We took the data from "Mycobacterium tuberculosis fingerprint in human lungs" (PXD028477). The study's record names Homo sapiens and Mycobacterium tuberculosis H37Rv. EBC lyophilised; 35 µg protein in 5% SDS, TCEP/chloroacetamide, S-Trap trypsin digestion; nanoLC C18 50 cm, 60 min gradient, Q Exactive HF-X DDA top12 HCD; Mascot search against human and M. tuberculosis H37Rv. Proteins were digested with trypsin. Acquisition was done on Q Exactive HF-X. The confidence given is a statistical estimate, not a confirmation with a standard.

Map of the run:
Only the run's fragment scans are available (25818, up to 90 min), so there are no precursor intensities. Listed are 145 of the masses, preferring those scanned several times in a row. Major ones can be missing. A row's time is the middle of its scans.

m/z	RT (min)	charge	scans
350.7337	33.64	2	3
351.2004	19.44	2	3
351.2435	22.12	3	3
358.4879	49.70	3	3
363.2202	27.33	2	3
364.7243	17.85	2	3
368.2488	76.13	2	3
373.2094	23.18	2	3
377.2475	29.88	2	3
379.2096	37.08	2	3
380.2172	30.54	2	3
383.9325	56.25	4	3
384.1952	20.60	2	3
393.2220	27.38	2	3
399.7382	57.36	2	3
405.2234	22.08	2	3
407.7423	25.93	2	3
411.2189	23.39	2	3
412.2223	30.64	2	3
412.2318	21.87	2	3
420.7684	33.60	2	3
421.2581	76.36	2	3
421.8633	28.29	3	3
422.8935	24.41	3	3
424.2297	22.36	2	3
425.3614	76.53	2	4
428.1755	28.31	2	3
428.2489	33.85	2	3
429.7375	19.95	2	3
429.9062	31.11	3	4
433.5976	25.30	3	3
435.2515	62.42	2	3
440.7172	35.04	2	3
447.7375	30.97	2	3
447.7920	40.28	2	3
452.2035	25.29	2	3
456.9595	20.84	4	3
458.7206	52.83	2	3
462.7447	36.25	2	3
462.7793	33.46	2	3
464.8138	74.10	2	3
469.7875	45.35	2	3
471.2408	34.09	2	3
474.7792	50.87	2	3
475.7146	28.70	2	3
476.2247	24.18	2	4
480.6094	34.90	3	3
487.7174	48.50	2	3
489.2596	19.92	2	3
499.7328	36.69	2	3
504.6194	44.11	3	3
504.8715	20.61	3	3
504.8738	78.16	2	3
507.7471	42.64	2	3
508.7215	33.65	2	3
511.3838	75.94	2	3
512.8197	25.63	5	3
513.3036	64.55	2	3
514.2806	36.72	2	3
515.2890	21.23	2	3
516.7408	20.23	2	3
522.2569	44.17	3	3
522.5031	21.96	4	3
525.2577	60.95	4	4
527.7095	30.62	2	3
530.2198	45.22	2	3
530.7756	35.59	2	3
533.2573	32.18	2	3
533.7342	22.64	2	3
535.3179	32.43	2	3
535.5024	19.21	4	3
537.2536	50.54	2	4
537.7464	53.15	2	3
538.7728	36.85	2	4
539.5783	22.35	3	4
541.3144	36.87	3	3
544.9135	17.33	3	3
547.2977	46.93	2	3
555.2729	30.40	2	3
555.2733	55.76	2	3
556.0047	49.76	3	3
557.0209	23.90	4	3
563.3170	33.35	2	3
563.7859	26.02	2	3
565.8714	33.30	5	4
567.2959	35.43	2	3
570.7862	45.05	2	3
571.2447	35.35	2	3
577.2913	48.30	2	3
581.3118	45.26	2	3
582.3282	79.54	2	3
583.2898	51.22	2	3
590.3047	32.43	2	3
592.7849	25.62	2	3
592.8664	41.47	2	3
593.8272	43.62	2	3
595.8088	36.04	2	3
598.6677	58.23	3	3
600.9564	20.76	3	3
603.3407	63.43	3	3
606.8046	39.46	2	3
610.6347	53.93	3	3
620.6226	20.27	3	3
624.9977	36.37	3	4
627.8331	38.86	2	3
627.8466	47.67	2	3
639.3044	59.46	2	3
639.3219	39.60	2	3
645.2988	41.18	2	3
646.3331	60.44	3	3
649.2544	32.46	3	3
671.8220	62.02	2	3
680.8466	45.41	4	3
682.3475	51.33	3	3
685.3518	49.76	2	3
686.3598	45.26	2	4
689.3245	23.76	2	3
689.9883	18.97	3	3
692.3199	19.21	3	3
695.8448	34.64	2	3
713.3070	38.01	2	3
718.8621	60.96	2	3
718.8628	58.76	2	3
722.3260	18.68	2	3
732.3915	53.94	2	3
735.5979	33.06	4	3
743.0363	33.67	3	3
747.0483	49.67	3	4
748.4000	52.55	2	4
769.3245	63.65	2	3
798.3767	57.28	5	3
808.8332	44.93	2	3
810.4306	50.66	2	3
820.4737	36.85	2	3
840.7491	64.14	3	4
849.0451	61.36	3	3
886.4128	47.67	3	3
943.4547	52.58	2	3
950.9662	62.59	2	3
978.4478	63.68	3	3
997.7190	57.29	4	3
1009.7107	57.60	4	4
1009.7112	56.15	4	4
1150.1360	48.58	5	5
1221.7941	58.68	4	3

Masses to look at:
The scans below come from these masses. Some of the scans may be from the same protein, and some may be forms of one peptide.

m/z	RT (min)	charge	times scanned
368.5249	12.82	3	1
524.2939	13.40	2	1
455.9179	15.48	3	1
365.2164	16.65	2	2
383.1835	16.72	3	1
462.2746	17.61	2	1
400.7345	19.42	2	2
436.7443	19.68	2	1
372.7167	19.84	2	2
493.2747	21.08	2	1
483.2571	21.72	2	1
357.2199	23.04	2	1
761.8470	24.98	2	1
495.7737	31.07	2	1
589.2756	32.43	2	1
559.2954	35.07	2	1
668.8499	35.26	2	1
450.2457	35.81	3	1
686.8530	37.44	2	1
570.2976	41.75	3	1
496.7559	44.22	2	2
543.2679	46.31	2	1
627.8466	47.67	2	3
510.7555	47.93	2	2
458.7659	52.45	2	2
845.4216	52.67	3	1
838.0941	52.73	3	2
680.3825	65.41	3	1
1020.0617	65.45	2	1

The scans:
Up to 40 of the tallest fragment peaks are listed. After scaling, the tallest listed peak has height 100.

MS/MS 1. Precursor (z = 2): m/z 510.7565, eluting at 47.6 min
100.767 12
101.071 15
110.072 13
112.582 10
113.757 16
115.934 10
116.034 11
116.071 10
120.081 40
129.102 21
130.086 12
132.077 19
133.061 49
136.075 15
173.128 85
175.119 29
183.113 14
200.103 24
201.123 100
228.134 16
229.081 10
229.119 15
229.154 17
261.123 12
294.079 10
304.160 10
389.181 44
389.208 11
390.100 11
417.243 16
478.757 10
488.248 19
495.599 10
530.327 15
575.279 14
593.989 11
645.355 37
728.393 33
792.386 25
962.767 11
Explained peaks: y1 at 175.12, a2 at 201.12, b2 at 229.12, y2 at 304.16, y3 at 417.24, precursor-CH4SO^2 at 478.76, y4 at 530.33, y5 at 645.36, y6-CH4SO at 728.39, y6 at 792.39
Proposed peptide: DIM(+15.99)DLLER (confidence 99%)
Source protein: Cell division ATP-binding protein FtsE (ftsE, O05779, Mycobacterium tuberculosis)

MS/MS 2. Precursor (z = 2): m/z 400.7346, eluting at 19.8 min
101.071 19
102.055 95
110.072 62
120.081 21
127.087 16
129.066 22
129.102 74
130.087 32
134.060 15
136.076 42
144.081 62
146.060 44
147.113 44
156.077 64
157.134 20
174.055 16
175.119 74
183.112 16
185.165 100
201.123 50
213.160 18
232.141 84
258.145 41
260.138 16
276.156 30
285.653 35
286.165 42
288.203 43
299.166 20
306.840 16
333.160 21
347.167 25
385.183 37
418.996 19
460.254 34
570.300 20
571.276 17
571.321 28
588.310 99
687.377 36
Explained peaks: immonium Q at 101.07, y1 at 175.12, a2 at 185.17, b2 at 213.16, y2 at 232.14, y3 at 347.17, y4 at 460.25, y5 at 588.31, y6 at 687.38
Proposed peptide: IVQIN(+0.98)GR (confidence 99%)
Source protein: D-3-phosphoglycerate dehydrogenase (serA, P9WNX3, Mycobacterium tuberculosis)

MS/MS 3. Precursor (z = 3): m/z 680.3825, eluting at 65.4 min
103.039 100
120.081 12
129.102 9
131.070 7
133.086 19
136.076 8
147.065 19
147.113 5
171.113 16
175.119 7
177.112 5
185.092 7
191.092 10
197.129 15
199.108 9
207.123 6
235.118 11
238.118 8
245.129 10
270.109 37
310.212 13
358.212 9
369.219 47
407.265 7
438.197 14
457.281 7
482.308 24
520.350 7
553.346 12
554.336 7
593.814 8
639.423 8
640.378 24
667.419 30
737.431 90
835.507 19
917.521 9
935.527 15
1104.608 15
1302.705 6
Explained peaks: immonium F at 120.08, int. PT-CO at 171.11, y1 at 175.12, int. PS at 185.09, int. PV at 197.13, int. PT at 199.11, b2 at 245.13, int. PGD at 270.11, int. LPV at 310.21, b3 at 358.21, y7^2 at 369.22, int. PLPV at 407.27, int. PAPGD at 438.20, y4 at 482.31, int. PLPVI at 520.35, y5 at 553.35, b5 at 554.34, y12-H2O^2 at 593.81, a6 at 639.42, y6 at 640.38, b6 at 667.42, y7 at 737.43, b8 at 835.51, y9-H2O at 917.52, y9 at 935.53, b11 at 1104.61, b13 at 1302.71
Proposed peptide: FPLPVIPAPGDPTPSAPPLR (confidence 99%)
Source protein: ESX-3 secretion system protein EccD3 (eccD3, P9WNQ3, Mycobacterium tuberculosis)

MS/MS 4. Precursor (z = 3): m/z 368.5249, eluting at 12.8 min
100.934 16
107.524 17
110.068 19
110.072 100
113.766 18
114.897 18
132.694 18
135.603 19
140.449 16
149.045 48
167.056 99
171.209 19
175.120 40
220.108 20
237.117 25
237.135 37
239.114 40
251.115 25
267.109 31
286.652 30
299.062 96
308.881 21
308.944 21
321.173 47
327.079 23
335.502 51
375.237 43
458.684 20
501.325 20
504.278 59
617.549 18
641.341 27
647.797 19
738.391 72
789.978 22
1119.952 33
Explained peaks: immonium H at 110.07, y1 at 175.12, b2 at 237.14, y5^2 at 321.17, y8^3 at 335.50, y3 at 375.24, y4 at 504.28, y5 at 641.34, y6 at 738.39
Proposed peptide: VHEPHETVR (confidence 99%)
Source protein: CTP synthase (pyrG, P9WHK7, Mycobacterium tuberculosis)

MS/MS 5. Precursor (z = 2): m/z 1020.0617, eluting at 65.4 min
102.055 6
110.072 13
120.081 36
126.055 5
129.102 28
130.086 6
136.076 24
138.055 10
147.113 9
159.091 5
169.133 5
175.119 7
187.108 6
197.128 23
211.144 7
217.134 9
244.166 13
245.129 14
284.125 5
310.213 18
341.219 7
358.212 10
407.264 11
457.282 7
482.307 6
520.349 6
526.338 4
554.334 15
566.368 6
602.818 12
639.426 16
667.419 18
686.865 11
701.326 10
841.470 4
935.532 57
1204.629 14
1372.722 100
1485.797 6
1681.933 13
The same neutral mass as scan 3, at another charge and at about the same time. Shared peaks include scan 3's b2, b3, b5, b6, y1, y4 and y9.
Explained peaks: immonium F at 120.08, int. PV-CO at 169.13, y1 at 175.12, int. PV at 197.13, int. PL at 211.14, a2 at 217.13, b2 at 245.13, int. LPV at 310.21, b3 at 358.21, int. PLPV at 407.26, y4 at 482.31, int. PLPVI at 520.35, a5 at 526.34, b5 at 554.33, y12^2 at 602.82, a6 at 639.43, b6 at 667.42, y14^2 at 686.87, y17^2 at 841.47, y9 at 935.53, y12 at 1204.63, y14 at 1372.72, y15 at 1485.80, y17 at 1681.93
Proposed peptide: FPLPVIPAPGDPTPSAPPLR (confidence 90%)
Source protein: ESX-3 secretion system protein EccD3 (eccD3, P9WNQ3, Mycobacterium tuberculosis)

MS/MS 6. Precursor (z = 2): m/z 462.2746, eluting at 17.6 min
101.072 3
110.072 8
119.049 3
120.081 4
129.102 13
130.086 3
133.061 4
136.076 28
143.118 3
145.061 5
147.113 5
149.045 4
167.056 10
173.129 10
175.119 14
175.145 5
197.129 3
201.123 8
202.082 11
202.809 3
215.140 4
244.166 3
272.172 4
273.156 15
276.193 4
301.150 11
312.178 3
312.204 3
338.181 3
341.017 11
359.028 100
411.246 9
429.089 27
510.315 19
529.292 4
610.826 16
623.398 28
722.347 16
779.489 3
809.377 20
Explained peaks: immonium H at 110.07, b2 at 145.06, y1 at 175.12, b3 at 202.08, a4 at 273.16, b4 at 301.15, y2 at 312.18, y5^2 at 312.20, y3 at 411.25, y4 at 510.32, y5 at 623.40, y7 at 779.49
Proposed peptide: SGGVIVVHR (confidence 99%)
Source protein: Probable O-methyltransferase Rv1220c (Rv1220c, P9WJZ7, Mycobacterium tuberculosis)

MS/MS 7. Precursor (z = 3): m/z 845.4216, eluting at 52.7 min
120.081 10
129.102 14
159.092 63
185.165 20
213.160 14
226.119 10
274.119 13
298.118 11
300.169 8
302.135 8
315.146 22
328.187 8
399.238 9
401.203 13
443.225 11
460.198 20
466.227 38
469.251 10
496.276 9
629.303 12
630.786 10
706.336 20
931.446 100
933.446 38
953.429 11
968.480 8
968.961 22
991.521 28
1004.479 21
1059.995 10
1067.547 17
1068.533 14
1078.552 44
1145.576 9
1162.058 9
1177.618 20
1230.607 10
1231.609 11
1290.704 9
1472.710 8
Explained peaks: y1-H2O at 129.10, immonium W at 159.09, a2 at 185.17, b2 at 213.16, int. PQ at 226.12, int. LW at 300.17, int. WQ at 315.15, b3 at 399.24, y9^2 at 466.23, y7 at 706.34, y9 at 931.45, y19^2 at 933.45, y20^2 at 968.96, y21^2 at 1004.48, y22-NH3^2 at 1060.00, y11 at 1145.58, b15-H2O at 1472.71
Proposed peptide: VLWQAAGPDTISGATIPQGEQSTGK with a sodium ion in place of a proton (+21.982 Da); the site is not settled (confidence 40%)
Source protein: Immunogenic protein MPT63 (mpt63, P9WIP1, Mycobacterium tuberculosis), if the peptide is right

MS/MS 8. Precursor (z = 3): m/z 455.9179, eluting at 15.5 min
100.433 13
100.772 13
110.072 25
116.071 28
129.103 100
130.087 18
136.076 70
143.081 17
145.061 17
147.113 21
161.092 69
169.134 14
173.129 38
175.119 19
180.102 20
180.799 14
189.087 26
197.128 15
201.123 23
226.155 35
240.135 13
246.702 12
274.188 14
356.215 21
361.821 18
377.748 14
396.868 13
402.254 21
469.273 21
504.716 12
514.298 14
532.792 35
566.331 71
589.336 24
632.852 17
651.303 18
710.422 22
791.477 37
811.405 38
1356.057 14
Explained peaks: y1-H2O at 129.10, y1-NH3 at 130.09, y1 at 147.11, a2 at 161.09, b2 at 189.09, y4 at 469.27, y10^2 at 532.79, y5 at 566.33, y11^2 at 589.34, y12^2 at 632.85, y7 at 791.48
Proposed peptide: TSLSGEPKPPPQK (confidence 99%)
Source protein: 3-hydroxyacyl-thioester dehydratase X (htdX, O53664, Mycobacterium tuberculosis)

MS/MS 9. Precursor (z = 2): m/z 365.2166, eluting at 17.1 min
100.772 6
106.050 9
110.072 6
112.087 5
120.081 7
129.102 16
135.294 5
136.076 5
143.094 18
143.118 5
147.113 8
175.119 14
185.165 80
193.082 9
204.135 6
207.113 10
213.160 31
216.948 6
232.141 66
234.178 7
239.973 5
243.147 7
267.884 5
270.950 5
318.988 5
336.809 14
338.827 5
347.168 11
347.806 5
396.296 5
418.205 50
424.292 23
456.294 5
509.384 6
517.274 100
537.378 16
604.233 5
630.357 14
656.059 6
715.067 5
Explained peaks: immonium R-NH3 at 112.09, y1 at 175.12, a2 at 185.17, b2 at 213.16, y2 at 232.14, y3 at 347.17, y4 at 418.21, y5 at 517.27, y6 at 630.36
Proposed peptide: VLVADGR (confidence 99%)
Source protein: Signal recognition particle receptor FtsY (ftsY, P9WGD9, Mycobacterium tuberculosis)

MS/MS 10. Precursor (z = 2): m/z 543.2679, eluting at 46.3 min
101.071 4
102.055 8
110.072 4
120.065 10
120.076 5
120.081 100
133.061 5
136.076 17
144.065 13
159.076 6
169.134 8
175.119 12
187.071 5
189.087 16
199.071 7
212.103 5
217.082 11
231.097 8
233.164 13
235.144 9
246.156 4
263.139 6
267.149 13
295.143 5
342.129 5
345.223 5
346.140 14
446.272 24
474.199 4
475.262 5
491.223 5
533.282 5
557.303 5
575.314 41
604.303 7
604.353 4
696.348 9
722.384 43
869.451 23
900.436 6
Explained peaks: immonium E at 102.06, immonium F at 120.08, y1 at 175.12, a2 at 189.09, b2-H2O at 199.07, b2 at 217.08, int. ET at 231.10, y2 at 246.16, int. FF-CO at 267.15, int. FF at 295.14, y3 at 345.22, b3-H2O at 346.14, y4 at 446.27, y5-H2O at 557.30, y5 at 575.31, y6 at 722.38, y7 at 869.45
Proposed peptide: DTFFETVAR (confidence 99%)
Source protein: Probable acyl-CoA dehydrogenase FadE4 (fadE4, P96414, Mycobacterium tuberculosis)

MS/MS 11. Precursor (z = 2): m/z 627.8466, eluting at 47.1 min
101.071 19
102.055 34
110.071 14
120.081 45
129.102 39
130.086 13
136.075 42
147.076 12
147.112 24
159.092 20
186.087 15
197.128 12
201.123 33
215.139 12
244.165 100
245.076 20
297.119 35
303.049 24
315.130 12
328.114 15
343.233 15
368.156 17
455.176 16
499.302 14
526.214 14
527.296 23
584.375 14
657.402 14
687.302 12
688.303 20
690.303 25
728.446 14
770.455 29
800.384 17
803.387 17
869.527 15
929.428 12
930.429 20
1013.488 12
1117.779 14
Explained peaks: immonium Q at 101.07, a1 at 102.06, y1-H2O at 129.10, y1-NH3 at 130.09, y1 at 147.11, immonium W at 159.09, y2 at 244.17, b3-H2O at 297.12, b3 at 315.13, y3 at 343.23, b4-H2O at 368.16, y6 at 584.38, y7 at 770.46, y8 at 869.53
Proposed peptide: EGQAVWLGAVPK (confidence 99%)
Source protein: Anthranilate synthase component 1 (trpE, P9WFX3, Mycobacterium tuberculosis)

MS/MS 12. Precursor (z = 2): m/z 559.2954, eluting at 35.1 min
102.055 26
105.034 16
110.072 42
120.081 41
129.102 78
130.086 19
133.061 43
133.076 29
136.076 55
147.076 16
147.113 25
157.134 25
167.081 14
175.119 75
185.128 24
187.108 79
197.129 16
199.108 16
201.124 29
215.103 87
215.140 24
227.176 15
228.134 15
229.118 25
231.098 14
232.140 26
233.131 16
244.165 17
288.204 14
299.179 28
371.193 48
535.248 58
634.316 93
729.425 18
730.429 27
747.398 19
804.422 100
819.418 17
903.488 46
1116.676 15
Explained peaks: immonium E at 102.06, y1 at 175.12, a2 at 187.11, b2 at 215.10, b4 at 371.19, y5 at 535.25, y6 at 634.32, y7 at 747.40, y8 at 804.42, y9 at 903.49
Proposed peptide: DVVGIVSGSER (confidence 99%)
Source protein: Long-chain-fatty-acid--AMP ligase FadD26 (fadD26, P9WQ43, Mycobacterium tuberculosis)

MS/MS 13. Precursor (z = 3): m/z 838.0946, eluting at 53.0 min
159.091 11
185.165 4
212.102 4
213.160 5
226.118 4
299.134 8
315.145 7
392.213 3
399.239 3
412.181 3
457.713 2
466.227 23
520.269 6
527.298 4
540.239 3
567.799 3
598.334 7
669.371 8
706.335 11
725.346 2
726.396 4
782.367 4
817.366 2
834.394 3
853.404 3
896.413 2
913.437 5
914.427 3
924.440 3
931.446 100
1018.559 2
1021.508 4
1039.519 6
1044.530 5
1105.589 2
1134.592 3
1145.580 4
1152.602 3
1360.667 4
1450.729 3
Explained peaks: immonium W at 159.09, a2 at 185.17, b2 at 213.16, int. PQ at 226.12, int. WQ at 315.15, y4 at 392.21, b3 at 399.24, int. PQGE at 412.18, y9-NH3^2 at 457.71, y9^2 at 466.23, y5 at 520.27, b4 at 527.30, int. PQGEQ at 540.24, b5 at 598.33, b6 at 669.37, y7 at 706.34, b7 at 726.40, y8-NH3 at 817.37, y8 at 834.39, y9-H2O at 913.44, y9-NH3 at 914.43, y9 at 931.45, b10-H2O at 1021.51, b10 at 1039.52, y10 at 1044.53, b11-H2O at 1134.59, y11 at 1145.58, b11 at 1152.60, y14 at 1360.67, b15-H2O at 1450.73
Proposed peptide: VLWQAAGPDTISGATIPQGEQSTGK (confidence 99%)
Source protein: Immunogenic protein MPT63 (mpt63, P9WIP1, Mycobacterium tuberculosis)

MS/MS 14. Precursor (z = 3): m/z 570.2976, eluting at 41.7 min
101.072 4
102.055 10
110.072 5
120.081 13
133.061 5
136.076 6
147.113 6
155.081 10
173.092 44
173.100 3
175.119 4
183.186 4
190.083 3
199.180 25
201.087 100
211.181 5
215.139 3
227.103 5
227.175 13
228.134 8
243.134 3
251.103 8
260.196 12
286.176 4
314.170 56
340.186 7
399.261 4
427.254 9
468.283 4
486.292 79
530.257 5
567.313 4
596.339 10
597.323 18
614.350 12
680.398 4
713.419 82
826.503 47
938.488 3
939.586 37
Explained peaks: nothing assigned
Proposed peptide: unidentified
A peptide near this m/z would explain some peaks: AELIVQPELK, 2+, precursor 570.34. Ions: y1 at 147.11, b2 at 201.09, y2 at 260.20, b3 at 314.17, b4 at 427.25, y4 at 486.29, y5 at 614.35, y6 at 713.42, y7 at 826.50, y8 at 939.59

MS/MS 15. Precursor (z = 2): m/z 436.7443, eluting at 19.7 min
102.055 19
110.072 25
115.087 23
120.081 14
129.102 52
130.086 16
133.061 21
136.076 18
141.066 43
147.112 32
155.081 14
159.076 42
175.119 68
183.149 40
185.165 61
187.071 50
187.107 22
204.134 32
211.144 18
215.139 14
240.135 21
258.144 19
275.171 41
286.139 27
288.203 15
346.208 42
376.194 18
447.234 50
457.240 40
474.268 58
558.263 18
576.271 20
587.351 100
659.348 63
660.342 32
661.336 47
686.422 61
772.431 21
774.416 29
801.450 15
Explained peaks: y1-H2O at 129.10, y1-NH3 at 130.09, y1 at 147.11, a2 at 159.08, b2 at 187.07, y2-NH3 at 187.11, y2 at 204.13, a3 at 258.14, y3 at 275.17, b3 at 286.14, y4 at 346.21, y5-NH3 at 457.24, y5 at 474.27, y6 at 587.35, y7 at 686.42, y8 at 801.45
Proposed peptide: ADVLQAAGK (confidence 99%)
Source protein: Probable oxidoreductase (Rv3777, P72043, Mycobacterium tuberculosis)

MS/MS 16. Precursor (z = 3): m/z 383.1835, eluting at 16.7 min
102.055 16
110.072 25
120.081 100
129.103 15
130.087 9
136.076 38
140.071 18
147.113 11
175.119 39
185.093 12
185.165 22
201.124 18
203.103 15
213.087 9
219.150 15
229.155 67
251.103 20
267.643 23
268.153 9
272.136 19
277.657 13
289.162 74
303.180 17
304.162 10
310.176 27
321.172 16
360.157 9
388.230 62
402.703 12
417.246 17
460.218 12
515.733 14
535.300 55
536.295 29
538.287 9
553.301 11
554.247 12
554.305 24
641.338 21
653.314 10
Explained peaks: immonium E at 102.06, immonium H at 110.07, immonium Y at 136.08, y1 at 175.12, a2 at 201.12, y4^2 at 277.66, y2 at 304.16, y5^2 at 321.17, y6^2 at 402.70, y3 at 417.25, y7^2 at 460.22, y8-H2O^2 at 515.73, y4-H2O at 536.30, y4 at 554.31, y5 at 641.34
Proposed peptide: VEDYSHIER (confidence 99%)
Source protein: Anthranilate synthase component 1 (trpE, P9WFX3, Mycobacterium tuberculosis)

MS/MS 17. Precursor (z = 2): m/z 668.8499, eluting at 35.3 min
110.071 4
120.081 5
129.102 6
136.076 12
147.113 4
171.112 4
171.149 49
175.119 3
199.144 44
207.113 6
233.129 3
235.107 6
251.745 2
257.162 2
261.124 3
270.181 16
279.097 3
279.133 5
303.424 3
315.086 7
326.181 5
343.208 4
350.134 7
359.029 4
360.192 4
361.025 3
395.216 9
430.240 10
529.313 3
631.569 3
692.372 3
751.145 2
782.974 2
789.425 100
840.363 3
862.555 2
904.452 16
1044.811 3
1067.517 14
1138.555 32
Explained peaks: immonium Y at 136.08, int. VA at 171.11, a2 at 171.15, y1 at 175.12, b2 at 199.14, int. AY-CO at 207.11, int. PY-CO at 233.13, int. AY at 235.11, int. PY at 261.12, b3 at 270.18, int. YD at 279.10, y3-NH3 at 326.18, y3 at 343.21, int. AYD at 350.13, int. PYV at 360.19, y7^2 at 395.22, y4 at 430.24, y5 at 529.31, y6 at 692.37, y7 at 789.43, y8 at 904.45, y9 at 1067.52, y10 at 1138.56
Proposed peptide: VVAYDPYVSPAR (confidence 99%)
Source protein: D-3-phosphoglycerate dehydrogenase (serA, P9WNX3, Mycobacterium tuberculosis)

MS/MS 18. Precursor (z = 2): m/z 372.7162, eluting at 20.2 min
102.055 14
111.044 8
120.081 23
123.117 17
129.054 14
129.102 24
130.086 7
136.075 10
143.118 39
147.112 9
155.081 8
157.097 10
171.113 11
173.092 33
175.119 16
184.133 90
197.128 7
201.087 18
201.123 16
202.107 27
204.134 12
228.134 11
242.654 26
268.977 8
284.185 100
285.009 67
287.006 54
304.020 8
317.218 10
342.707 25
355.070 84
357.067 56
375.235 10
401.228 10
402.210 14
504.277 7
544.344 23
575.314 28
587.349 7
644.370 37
Explained peaks: immonium E at 102.06, y1-H2O at 129.10, y1-NH3 at 130.09, y1 at 147.11, a2 at 173.09, b2 at 201.09, y2 at 204.13, y3 at 317.22, y5 at 544.34
Proposed peptide: AELNLGK (confidence 90%)
Source protein: Probable oxidoreductase (Rv3777, P72043, Mycobacterium tuberculosis)

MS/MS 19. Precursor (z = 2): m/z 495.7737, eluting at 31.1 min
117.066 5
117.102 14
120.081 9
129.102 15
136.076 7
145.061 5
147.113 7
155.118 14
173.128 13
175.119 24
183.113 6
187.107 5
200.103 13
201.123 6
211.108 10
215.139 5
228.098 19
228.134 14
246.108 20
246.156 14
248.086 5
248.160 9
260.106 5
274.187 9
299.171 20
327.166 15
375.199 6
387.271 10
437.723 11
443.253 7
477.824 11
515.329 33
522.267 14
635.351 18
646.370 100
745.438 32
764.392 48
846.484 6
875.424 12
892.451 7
Explained peaks: a2 at 117.07, b2 at 145.06, int. TV-CO at 173.13, y1 at 175.12, int. TV-H2O at 183.11, int. TV at 201.12, b3-H2O at 228.10, b3 at 246.11, int. MQ at 260.11, y2 at 274.19, b4-H2O at 327.17, y3 at 387.27, y8-H2O^2 at 443.25, y4 at 515.33, y5 at 646.37, y6 at 745.44, y7 at 846.48
Proposed peptide: SGTVMQIVR (confidence 99%)
Source protein: ESX-3 secretion system protein EccD3 (eccD3, P9WNQ3, Mycobacterium tuberculosis)
Likely also present: VQELFEAR, 2+, precursor 496.26. Ions: b2 at 228.13, y2 at 246.16, y3 at 375.20, y4 at 522.27, y5 at 635.35, y6 at 764.39, y7 at 892.45

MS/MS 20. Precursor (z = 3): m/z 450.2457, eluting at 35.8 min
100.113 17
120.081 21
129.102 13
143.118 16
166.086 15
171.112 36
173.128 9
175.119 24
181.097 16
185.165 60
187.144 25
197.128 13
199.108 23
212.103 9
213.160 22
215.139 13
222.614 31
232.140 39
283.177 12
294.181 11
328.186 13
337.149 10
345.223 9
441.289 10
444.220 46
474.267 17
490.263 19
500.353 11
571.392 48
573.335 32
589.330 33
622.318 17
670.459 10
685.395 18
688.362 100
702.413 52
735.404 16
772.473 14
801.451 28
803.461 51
Explained peaks: y1 at 175.12, y4^2 at 222.61, y2 at 232.14, y4 at 444.22, b5 at 622.32, b6 at 735.40
Proposed peptide: LHEELLAVPDGR (confidence 90%)
Source protein: Uncharacterized protein Rv0036c (Rv0036c, P9WM91, Mycobacterium tuberculosis)

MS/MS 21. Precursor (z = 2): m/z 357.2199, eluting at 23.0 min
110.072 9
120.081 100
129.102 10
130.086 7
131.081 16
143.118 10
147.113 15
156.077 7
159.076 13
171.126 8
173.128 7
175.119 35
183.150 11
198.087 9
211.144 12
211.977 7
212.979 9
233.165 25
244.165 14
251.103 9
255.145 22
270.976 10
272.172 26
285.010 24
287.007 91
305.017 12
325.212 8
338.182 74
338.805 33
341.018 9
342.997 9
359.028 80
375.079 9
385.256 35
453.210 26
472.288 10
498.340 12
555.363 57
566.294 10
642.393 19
Explained peaks: a2 at 131.08, b2 at 159.08, y1 at 175.12, b3-H2O at 198.09, y2-NH3 at 255.15, y2 at 272.17, y3 at 385.26, y4 at 498.34, y5 at 555.36, y6 at 642.39
Proposed peptide: ASGLLPR (confidence 99%)
Source protein: dTDP-4-dehydrorhamnose 3,5-epimerase (rmlC, P9WH11, Mycobacterium tuberculosis)

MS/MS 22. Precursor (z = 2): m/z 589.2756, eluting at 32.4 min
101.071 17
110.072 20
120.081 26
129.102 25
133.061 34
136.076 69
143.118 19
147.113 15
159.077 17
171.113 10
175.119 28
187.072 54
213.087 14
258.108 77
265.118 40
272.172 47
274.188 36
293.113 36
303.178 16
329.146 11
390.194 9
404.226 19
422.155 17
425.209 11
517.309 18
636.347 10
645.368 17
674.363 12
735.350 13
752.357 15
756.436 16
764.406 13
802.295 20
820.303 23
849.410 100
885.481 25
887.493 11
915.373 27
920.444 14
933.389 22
Explained peaks: immonium F at 120.08, a2 at 159.08, y1 at 175.12, b2 at 187.07, b3 at 258.11, y2 at 274.19, b4 at 329.15, y7^2 at 425.21, y6 at 752.36, y7 at 849.41, y8 at 920.44
Proposed peptide: DAAAPSFEDVR (confidence 99%)
Source protein: dTDP-4-dehydrorhamnose 3,5-epimerase (rmlC, P9WH11, Mycobacterium tuberculosis)

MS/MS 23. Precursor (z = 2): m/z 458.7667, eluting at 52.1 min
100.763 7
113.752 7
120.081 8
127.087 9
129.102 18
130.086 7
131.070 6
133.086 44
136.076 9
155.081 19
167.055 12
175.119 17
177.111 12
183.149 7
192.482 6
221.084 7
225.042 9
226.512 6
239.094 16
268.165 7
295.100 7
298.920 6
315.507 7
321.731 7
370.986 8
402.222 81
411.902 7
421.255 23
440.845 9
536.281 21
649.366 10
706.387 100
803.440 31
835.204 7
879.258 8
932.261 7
Explained peaks: immonium F at 120.08, int. PG-CO at 127.09, int. PG at 155.08, y1 at 175.12, a2 at 183.15, b3 at 268.17, y7^2 at 402.22, y3 at 421.26, y4 at 536.28, y5 at 649.37, y6 at 706.39, y7 at 803.44
Proposed peptide: LPGLDFVR (confidence 99%)
Source protein: Phthiotriol/phenolphthiotriol dimycocerosates methyltransferase (Rv2952, P9WIN3, Mycobacterium tuberculosis)

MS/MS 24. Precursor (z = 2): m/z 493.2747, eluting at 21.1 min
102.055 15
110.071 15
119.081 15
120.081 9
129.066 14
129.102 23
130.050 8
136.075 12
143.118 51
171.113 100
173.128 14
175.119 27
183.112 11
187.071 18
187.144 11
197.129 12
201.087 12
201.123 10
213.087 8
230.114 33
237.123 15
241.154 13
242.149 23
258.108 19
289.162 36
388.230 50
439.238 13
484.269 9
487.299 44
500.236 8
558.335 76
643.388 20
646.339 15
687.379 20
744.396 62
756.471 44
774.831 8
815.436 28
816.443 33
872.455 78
Explained peaks: immonium E at 102.06, int. GA at 129.07, a2 at 143.12, b2 at 171.11, y1 at 175.12, int. GE at 187.07, int. EA at 201.09, b3 at 242.15, int. AGE at 258.11, y3 at 289.16, y4 at 388.23, precursor-H2O^2 at 484.27, y5 at 487.30, y6 at 558.34, y7 at 687.38, y8 at 744.40, y9 at 815.44, y10 at 872.46
Proposed peptide: LGAGEAVVGGR (confidence 99%)
Source protein: Diaminopimelate epimerase (dapF, P9WP19, Mycobacterium tuberculosis)

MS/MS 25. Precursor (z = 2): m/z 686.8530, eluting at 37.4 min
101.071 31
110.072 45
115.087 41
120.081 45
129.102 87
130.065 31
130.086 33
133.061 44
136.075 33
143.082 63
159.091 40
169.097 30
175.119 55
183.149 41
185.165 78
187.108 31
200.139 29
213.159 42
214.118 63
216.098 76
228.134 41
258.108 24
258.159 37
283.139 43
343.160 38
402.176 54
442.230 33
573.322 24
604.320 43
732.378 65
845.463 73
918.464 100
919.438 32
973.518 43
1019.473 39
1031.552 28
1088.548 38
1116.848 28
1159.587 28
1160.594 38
Explained peaks: immonium Q at 101.07, a2 at 115.09, b2 at 143.08, immonium W at 159.09, y1 at 175.12, b3 at 214.12, int. AAD at 258.11, y5 at 604.32, y6 at 732.38, y7 at 845.46, y8 at 973.52, y9 at 1088.55, y10 at 1159.59, y10 iso1 at 1160.59
Proposed peptide: AAAADQLQTWAAR (confidence 99%)
Source protein: Signal recognition particle receptor FtsY (ftsY, P9WGD9, Mycobacterium tuberculosis)

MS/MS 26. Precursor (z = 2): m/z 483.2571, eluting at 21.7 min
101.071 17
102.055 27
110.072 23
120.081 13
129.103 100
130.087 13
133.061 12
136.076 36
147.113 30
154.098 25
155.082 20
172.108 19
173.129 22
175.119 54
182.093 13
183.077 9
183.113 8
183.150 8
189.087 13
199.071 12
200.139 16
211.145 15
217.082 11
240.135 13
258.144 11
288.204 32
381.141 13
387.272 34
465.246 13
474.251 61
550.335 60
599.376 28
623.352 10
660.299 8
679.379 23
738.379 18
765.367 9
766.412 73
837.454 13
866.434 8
Explained peaks: a1 at 101.07, immonium E at 102.06, immonium Y at 136.08, a2 at 172.11, y1 at 175.12, b2-H2O at 182.09, b2-NH3 at 183.08, int. SE-CO at 189.09, int. SE-H2O at 199.07, int. SE at 217.08, y2 at 288.20, y3 at 387.27, precursor-H2O^2 at 474.25, y4 at 550.34, b6-H2O at 660.30, y5 at 679.38, y6 at 766.41, y7 at 837.45
Proposed peptide: QASEYVIR (confidence 99%)
Source protein: Peptidoglycan endopeptidase RipA (ripA, O53168, Mycobacterium tuberculosis)

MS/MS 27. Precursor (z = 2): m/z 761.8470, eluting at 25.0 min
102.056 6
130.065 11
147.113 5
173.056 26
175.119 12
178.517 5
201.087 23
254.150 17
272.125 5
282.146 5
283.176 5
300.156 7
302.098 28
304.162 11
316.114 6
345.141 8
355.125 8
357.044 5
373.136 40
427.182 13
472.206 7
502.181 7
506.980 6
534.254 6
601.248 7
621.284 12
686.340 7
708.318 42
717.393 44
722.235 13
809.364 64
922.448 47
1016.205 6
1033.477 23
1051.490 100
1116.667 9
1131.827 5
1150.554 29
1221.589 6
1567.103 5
Explained peaks: immonium E at 102.06, b2 at 173.06, y1 at 175.12, int. EA at 201.09, int. EAV-H2O at 282.15, int. EAV at 300.16, b3 at 302.10, y2 at 304.16, int. DEA at 316.11, a4 at 345.14, b4-H2O at 355.13, b4 at 373.14, b5 at 472.21, y4 at 534.25, b6 at 601.25, y5 at 621.28, y6 at 708.32, y7 at 809.36, y8 at 922.45, y9-H2O at 1033.48, y9 at 1051.49, y10 at 1150.55, y11 at 1221.59
Proposed peptide: GDEAVELTSSTEER (confidence 99%)
Source protein: Nucleotide-binding protein Rv0566c (Rv0566c, P9WFK9, Mycobacterium tuberculosis)

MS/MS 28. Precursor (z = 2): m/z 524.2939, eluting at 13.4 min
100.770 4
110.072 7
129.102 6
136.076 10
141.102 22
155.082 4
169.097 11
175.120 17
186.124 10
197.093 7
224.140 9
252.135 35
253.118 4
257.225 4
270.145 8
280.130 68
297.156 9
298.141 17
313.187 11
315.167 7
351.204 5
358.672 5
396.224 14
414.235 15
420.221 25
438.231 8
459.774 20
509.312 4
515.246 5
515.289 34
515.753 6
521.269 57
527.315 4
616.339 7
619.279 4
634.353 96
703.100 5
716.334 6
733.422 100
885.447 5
Explained peaks: b2-NH3 at 169.10, y1 at 175.12, b2 at 186.12, y5-H2O^2 at 252.14, b3-H2O at 297.16, b3-NH3 at 298.14, b3 at 315.17, b4-H2O at 396.22, b4 at 414.24, b5-H2O at 509.31, precursor-H2O^2 at 515.29, y5 at 521.27, b5 at 527.32, y6-H2O at 616.34, y6 at 634.35, y7 at 733.42
Proposed peptide: KGQ(+0.98)VLSTSAR (confidence 95%)
Source protein: Titin (TTN, Q8WZ42, Homo sapiens)

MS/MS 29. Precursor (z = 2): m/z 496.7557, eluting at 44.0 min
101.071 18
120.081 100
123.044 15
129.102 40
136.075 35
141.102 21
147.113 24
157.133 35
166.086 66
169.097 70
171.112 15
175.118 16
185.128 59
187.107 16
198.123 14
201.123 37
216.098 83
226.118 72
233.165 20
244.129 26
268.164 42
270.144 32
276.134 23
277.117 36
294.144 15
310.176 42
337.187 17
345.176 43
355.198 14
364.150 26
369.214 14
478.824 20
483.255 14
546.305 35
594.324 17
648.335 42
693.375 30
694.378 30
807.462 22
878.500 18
Explained peaks: immonium Q at 101.07, immonium F at 120.08, y1 at 166.09, b3-H2O at 226.12, b3 at 244.13, int. PAV at 268.16, int. TPA at 270.14, y2-H2O at 276.13, y2-NH3 at 277.12, y2 at 294.14, b4 at 345.18, int. PAVS at 355.20, y3-NH3 at 364.15, int. VTPA at 369.21, int. PAVSQ at 483.26, b7-H2O at 594.32, y6 at 648.34
Proposed peptide: GSVTPAVSQF (confidence 85%)
Source protein: Immunogenic protein MPT63 (mpt63, P9WIP1, Mycobacterium tuberculosis)

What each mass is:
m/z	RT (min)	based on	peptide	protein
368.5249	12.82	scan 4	VHEPHETVR	pyrG
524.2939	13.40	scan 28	KGQ(+0.98)VLSTSAR	TTN
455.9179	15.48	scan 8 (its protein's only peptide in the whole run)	TSLSGEPKPPPQK	htdX (rests on one peptide)
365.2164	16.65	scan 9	VLVADGR	ftsY
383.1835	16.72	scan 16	VEDYSHIER	trpE
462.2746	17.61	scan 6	SGGVIVVHR	Rv1220c
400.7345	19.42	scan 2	IVQIN(+0.98)GR	serA
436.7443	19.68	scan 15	ADVLQAAGK	Probable oxidoreductase (P72043)
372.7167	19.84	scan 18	AELNLGK	Probable oxidoreductase (P72043)
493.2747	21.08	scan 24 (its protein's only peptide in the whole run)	LGAGEAVVGGR	dapF (rests on one peptide)
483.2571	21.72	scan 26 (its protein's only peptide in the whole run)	QASEYVIR	ripA (rests on one peptide)
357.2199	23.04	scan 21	ASGLLPR	rmlC
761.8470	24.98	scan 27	GDEAVELTSSTEER	Rv0566c
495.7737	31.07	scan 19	SGTVMQIVR	eccD3
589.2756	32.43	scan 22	DAAAPSFEDVR	rmlC
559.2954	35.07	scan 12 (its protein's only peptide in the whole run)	DVVGIVSGSER	fadD26 (rests on one peptide)
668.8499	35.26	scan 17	VVAYDPYVSPAR	serA
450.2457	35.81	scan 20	LHEELLAVPDGR	Rv0036c
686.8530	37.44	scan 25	AAAADQLQTWAAR	ftsY
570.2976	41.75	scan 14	no label	-
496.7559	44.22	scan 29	GSVTPAVSQF	mpt63
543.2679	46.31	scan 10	DTFFETVAR	fadE4
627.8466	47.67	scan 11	EGQAVWLGAVPK	trpE
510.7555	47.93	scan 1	DIM(+15.99)DLLER	ftsE
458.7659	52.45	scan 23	LPGLDFVR	Rv2952
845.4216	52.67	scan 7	VLWQAAGPDTISGATIPQGEQSTGK with a sodium ion in place of a proton (+21.982 Da) (unlocalised) (only a guess)	mpt63, if the peptide is right
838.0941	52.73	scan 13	VLWQAAGPDTISGATIPQGEQSTGK	mpt63
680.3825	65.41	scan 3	FPLPVIPAPGDPTPSAPPLR	eccD3
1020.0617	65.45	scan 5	FPLPVIPAPGDPTPSAPPLR	eccD3

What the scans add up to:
- Scans 2 and 17: 2 peptides of D-3-phosphoglycerate dehydrogenase (serA, P9WNX3, Mycobacterium tuberculosis). These scans cover residues 167-178 and 439-445 of its 528 residues.
- Scans 3, 5 and 19: 2 peptides of ESX-3 secretion system protein EccD3 (eccD3, P9WNQ3, Mycobacterium tuberculosis). These scans cover residues 2-10 and 292-311 of its 472 residues.
- Scans 9 and 25: 2 peptides of Signal recognition particle receptor FtsY (ftsY, P9WGD9, Mycobacterium tuberculosis). These scans cover residues 246-252 and 264-276 of its 422 residues.
- Scans 11 and 16: 2 peptides of Anthranilate synthase component 1 (trpE, P9WFX3, Mycobacterium tuberculosis). These scans cover residues 81-92 and 374-382 of its 516 residues.
- Scans 13 and 29: 2 peptides of Immunogenic protein MPT63 (mpt63, P9WIP1, Mycobacterium tuberculosis). These scans cover residues 87-96 and 108-132 of its 159 residues. Scan 7 may belong here too.
- Scans 15 and 18: 2 peptides of Probable oxidoreductase (Rv3777, P72043, Mycobacterium tuberculosis). These scans cover residues 42-50 and 245-251 of its 328 residues.
- Scans 21 and 22: 2 peptides of dTDP-4-dehydrorhamnose 3,5-epimerase (rmlC, P9WH11, Mycobacterium tuberculosis). These scans cover residues 171-188 of its 202 residues.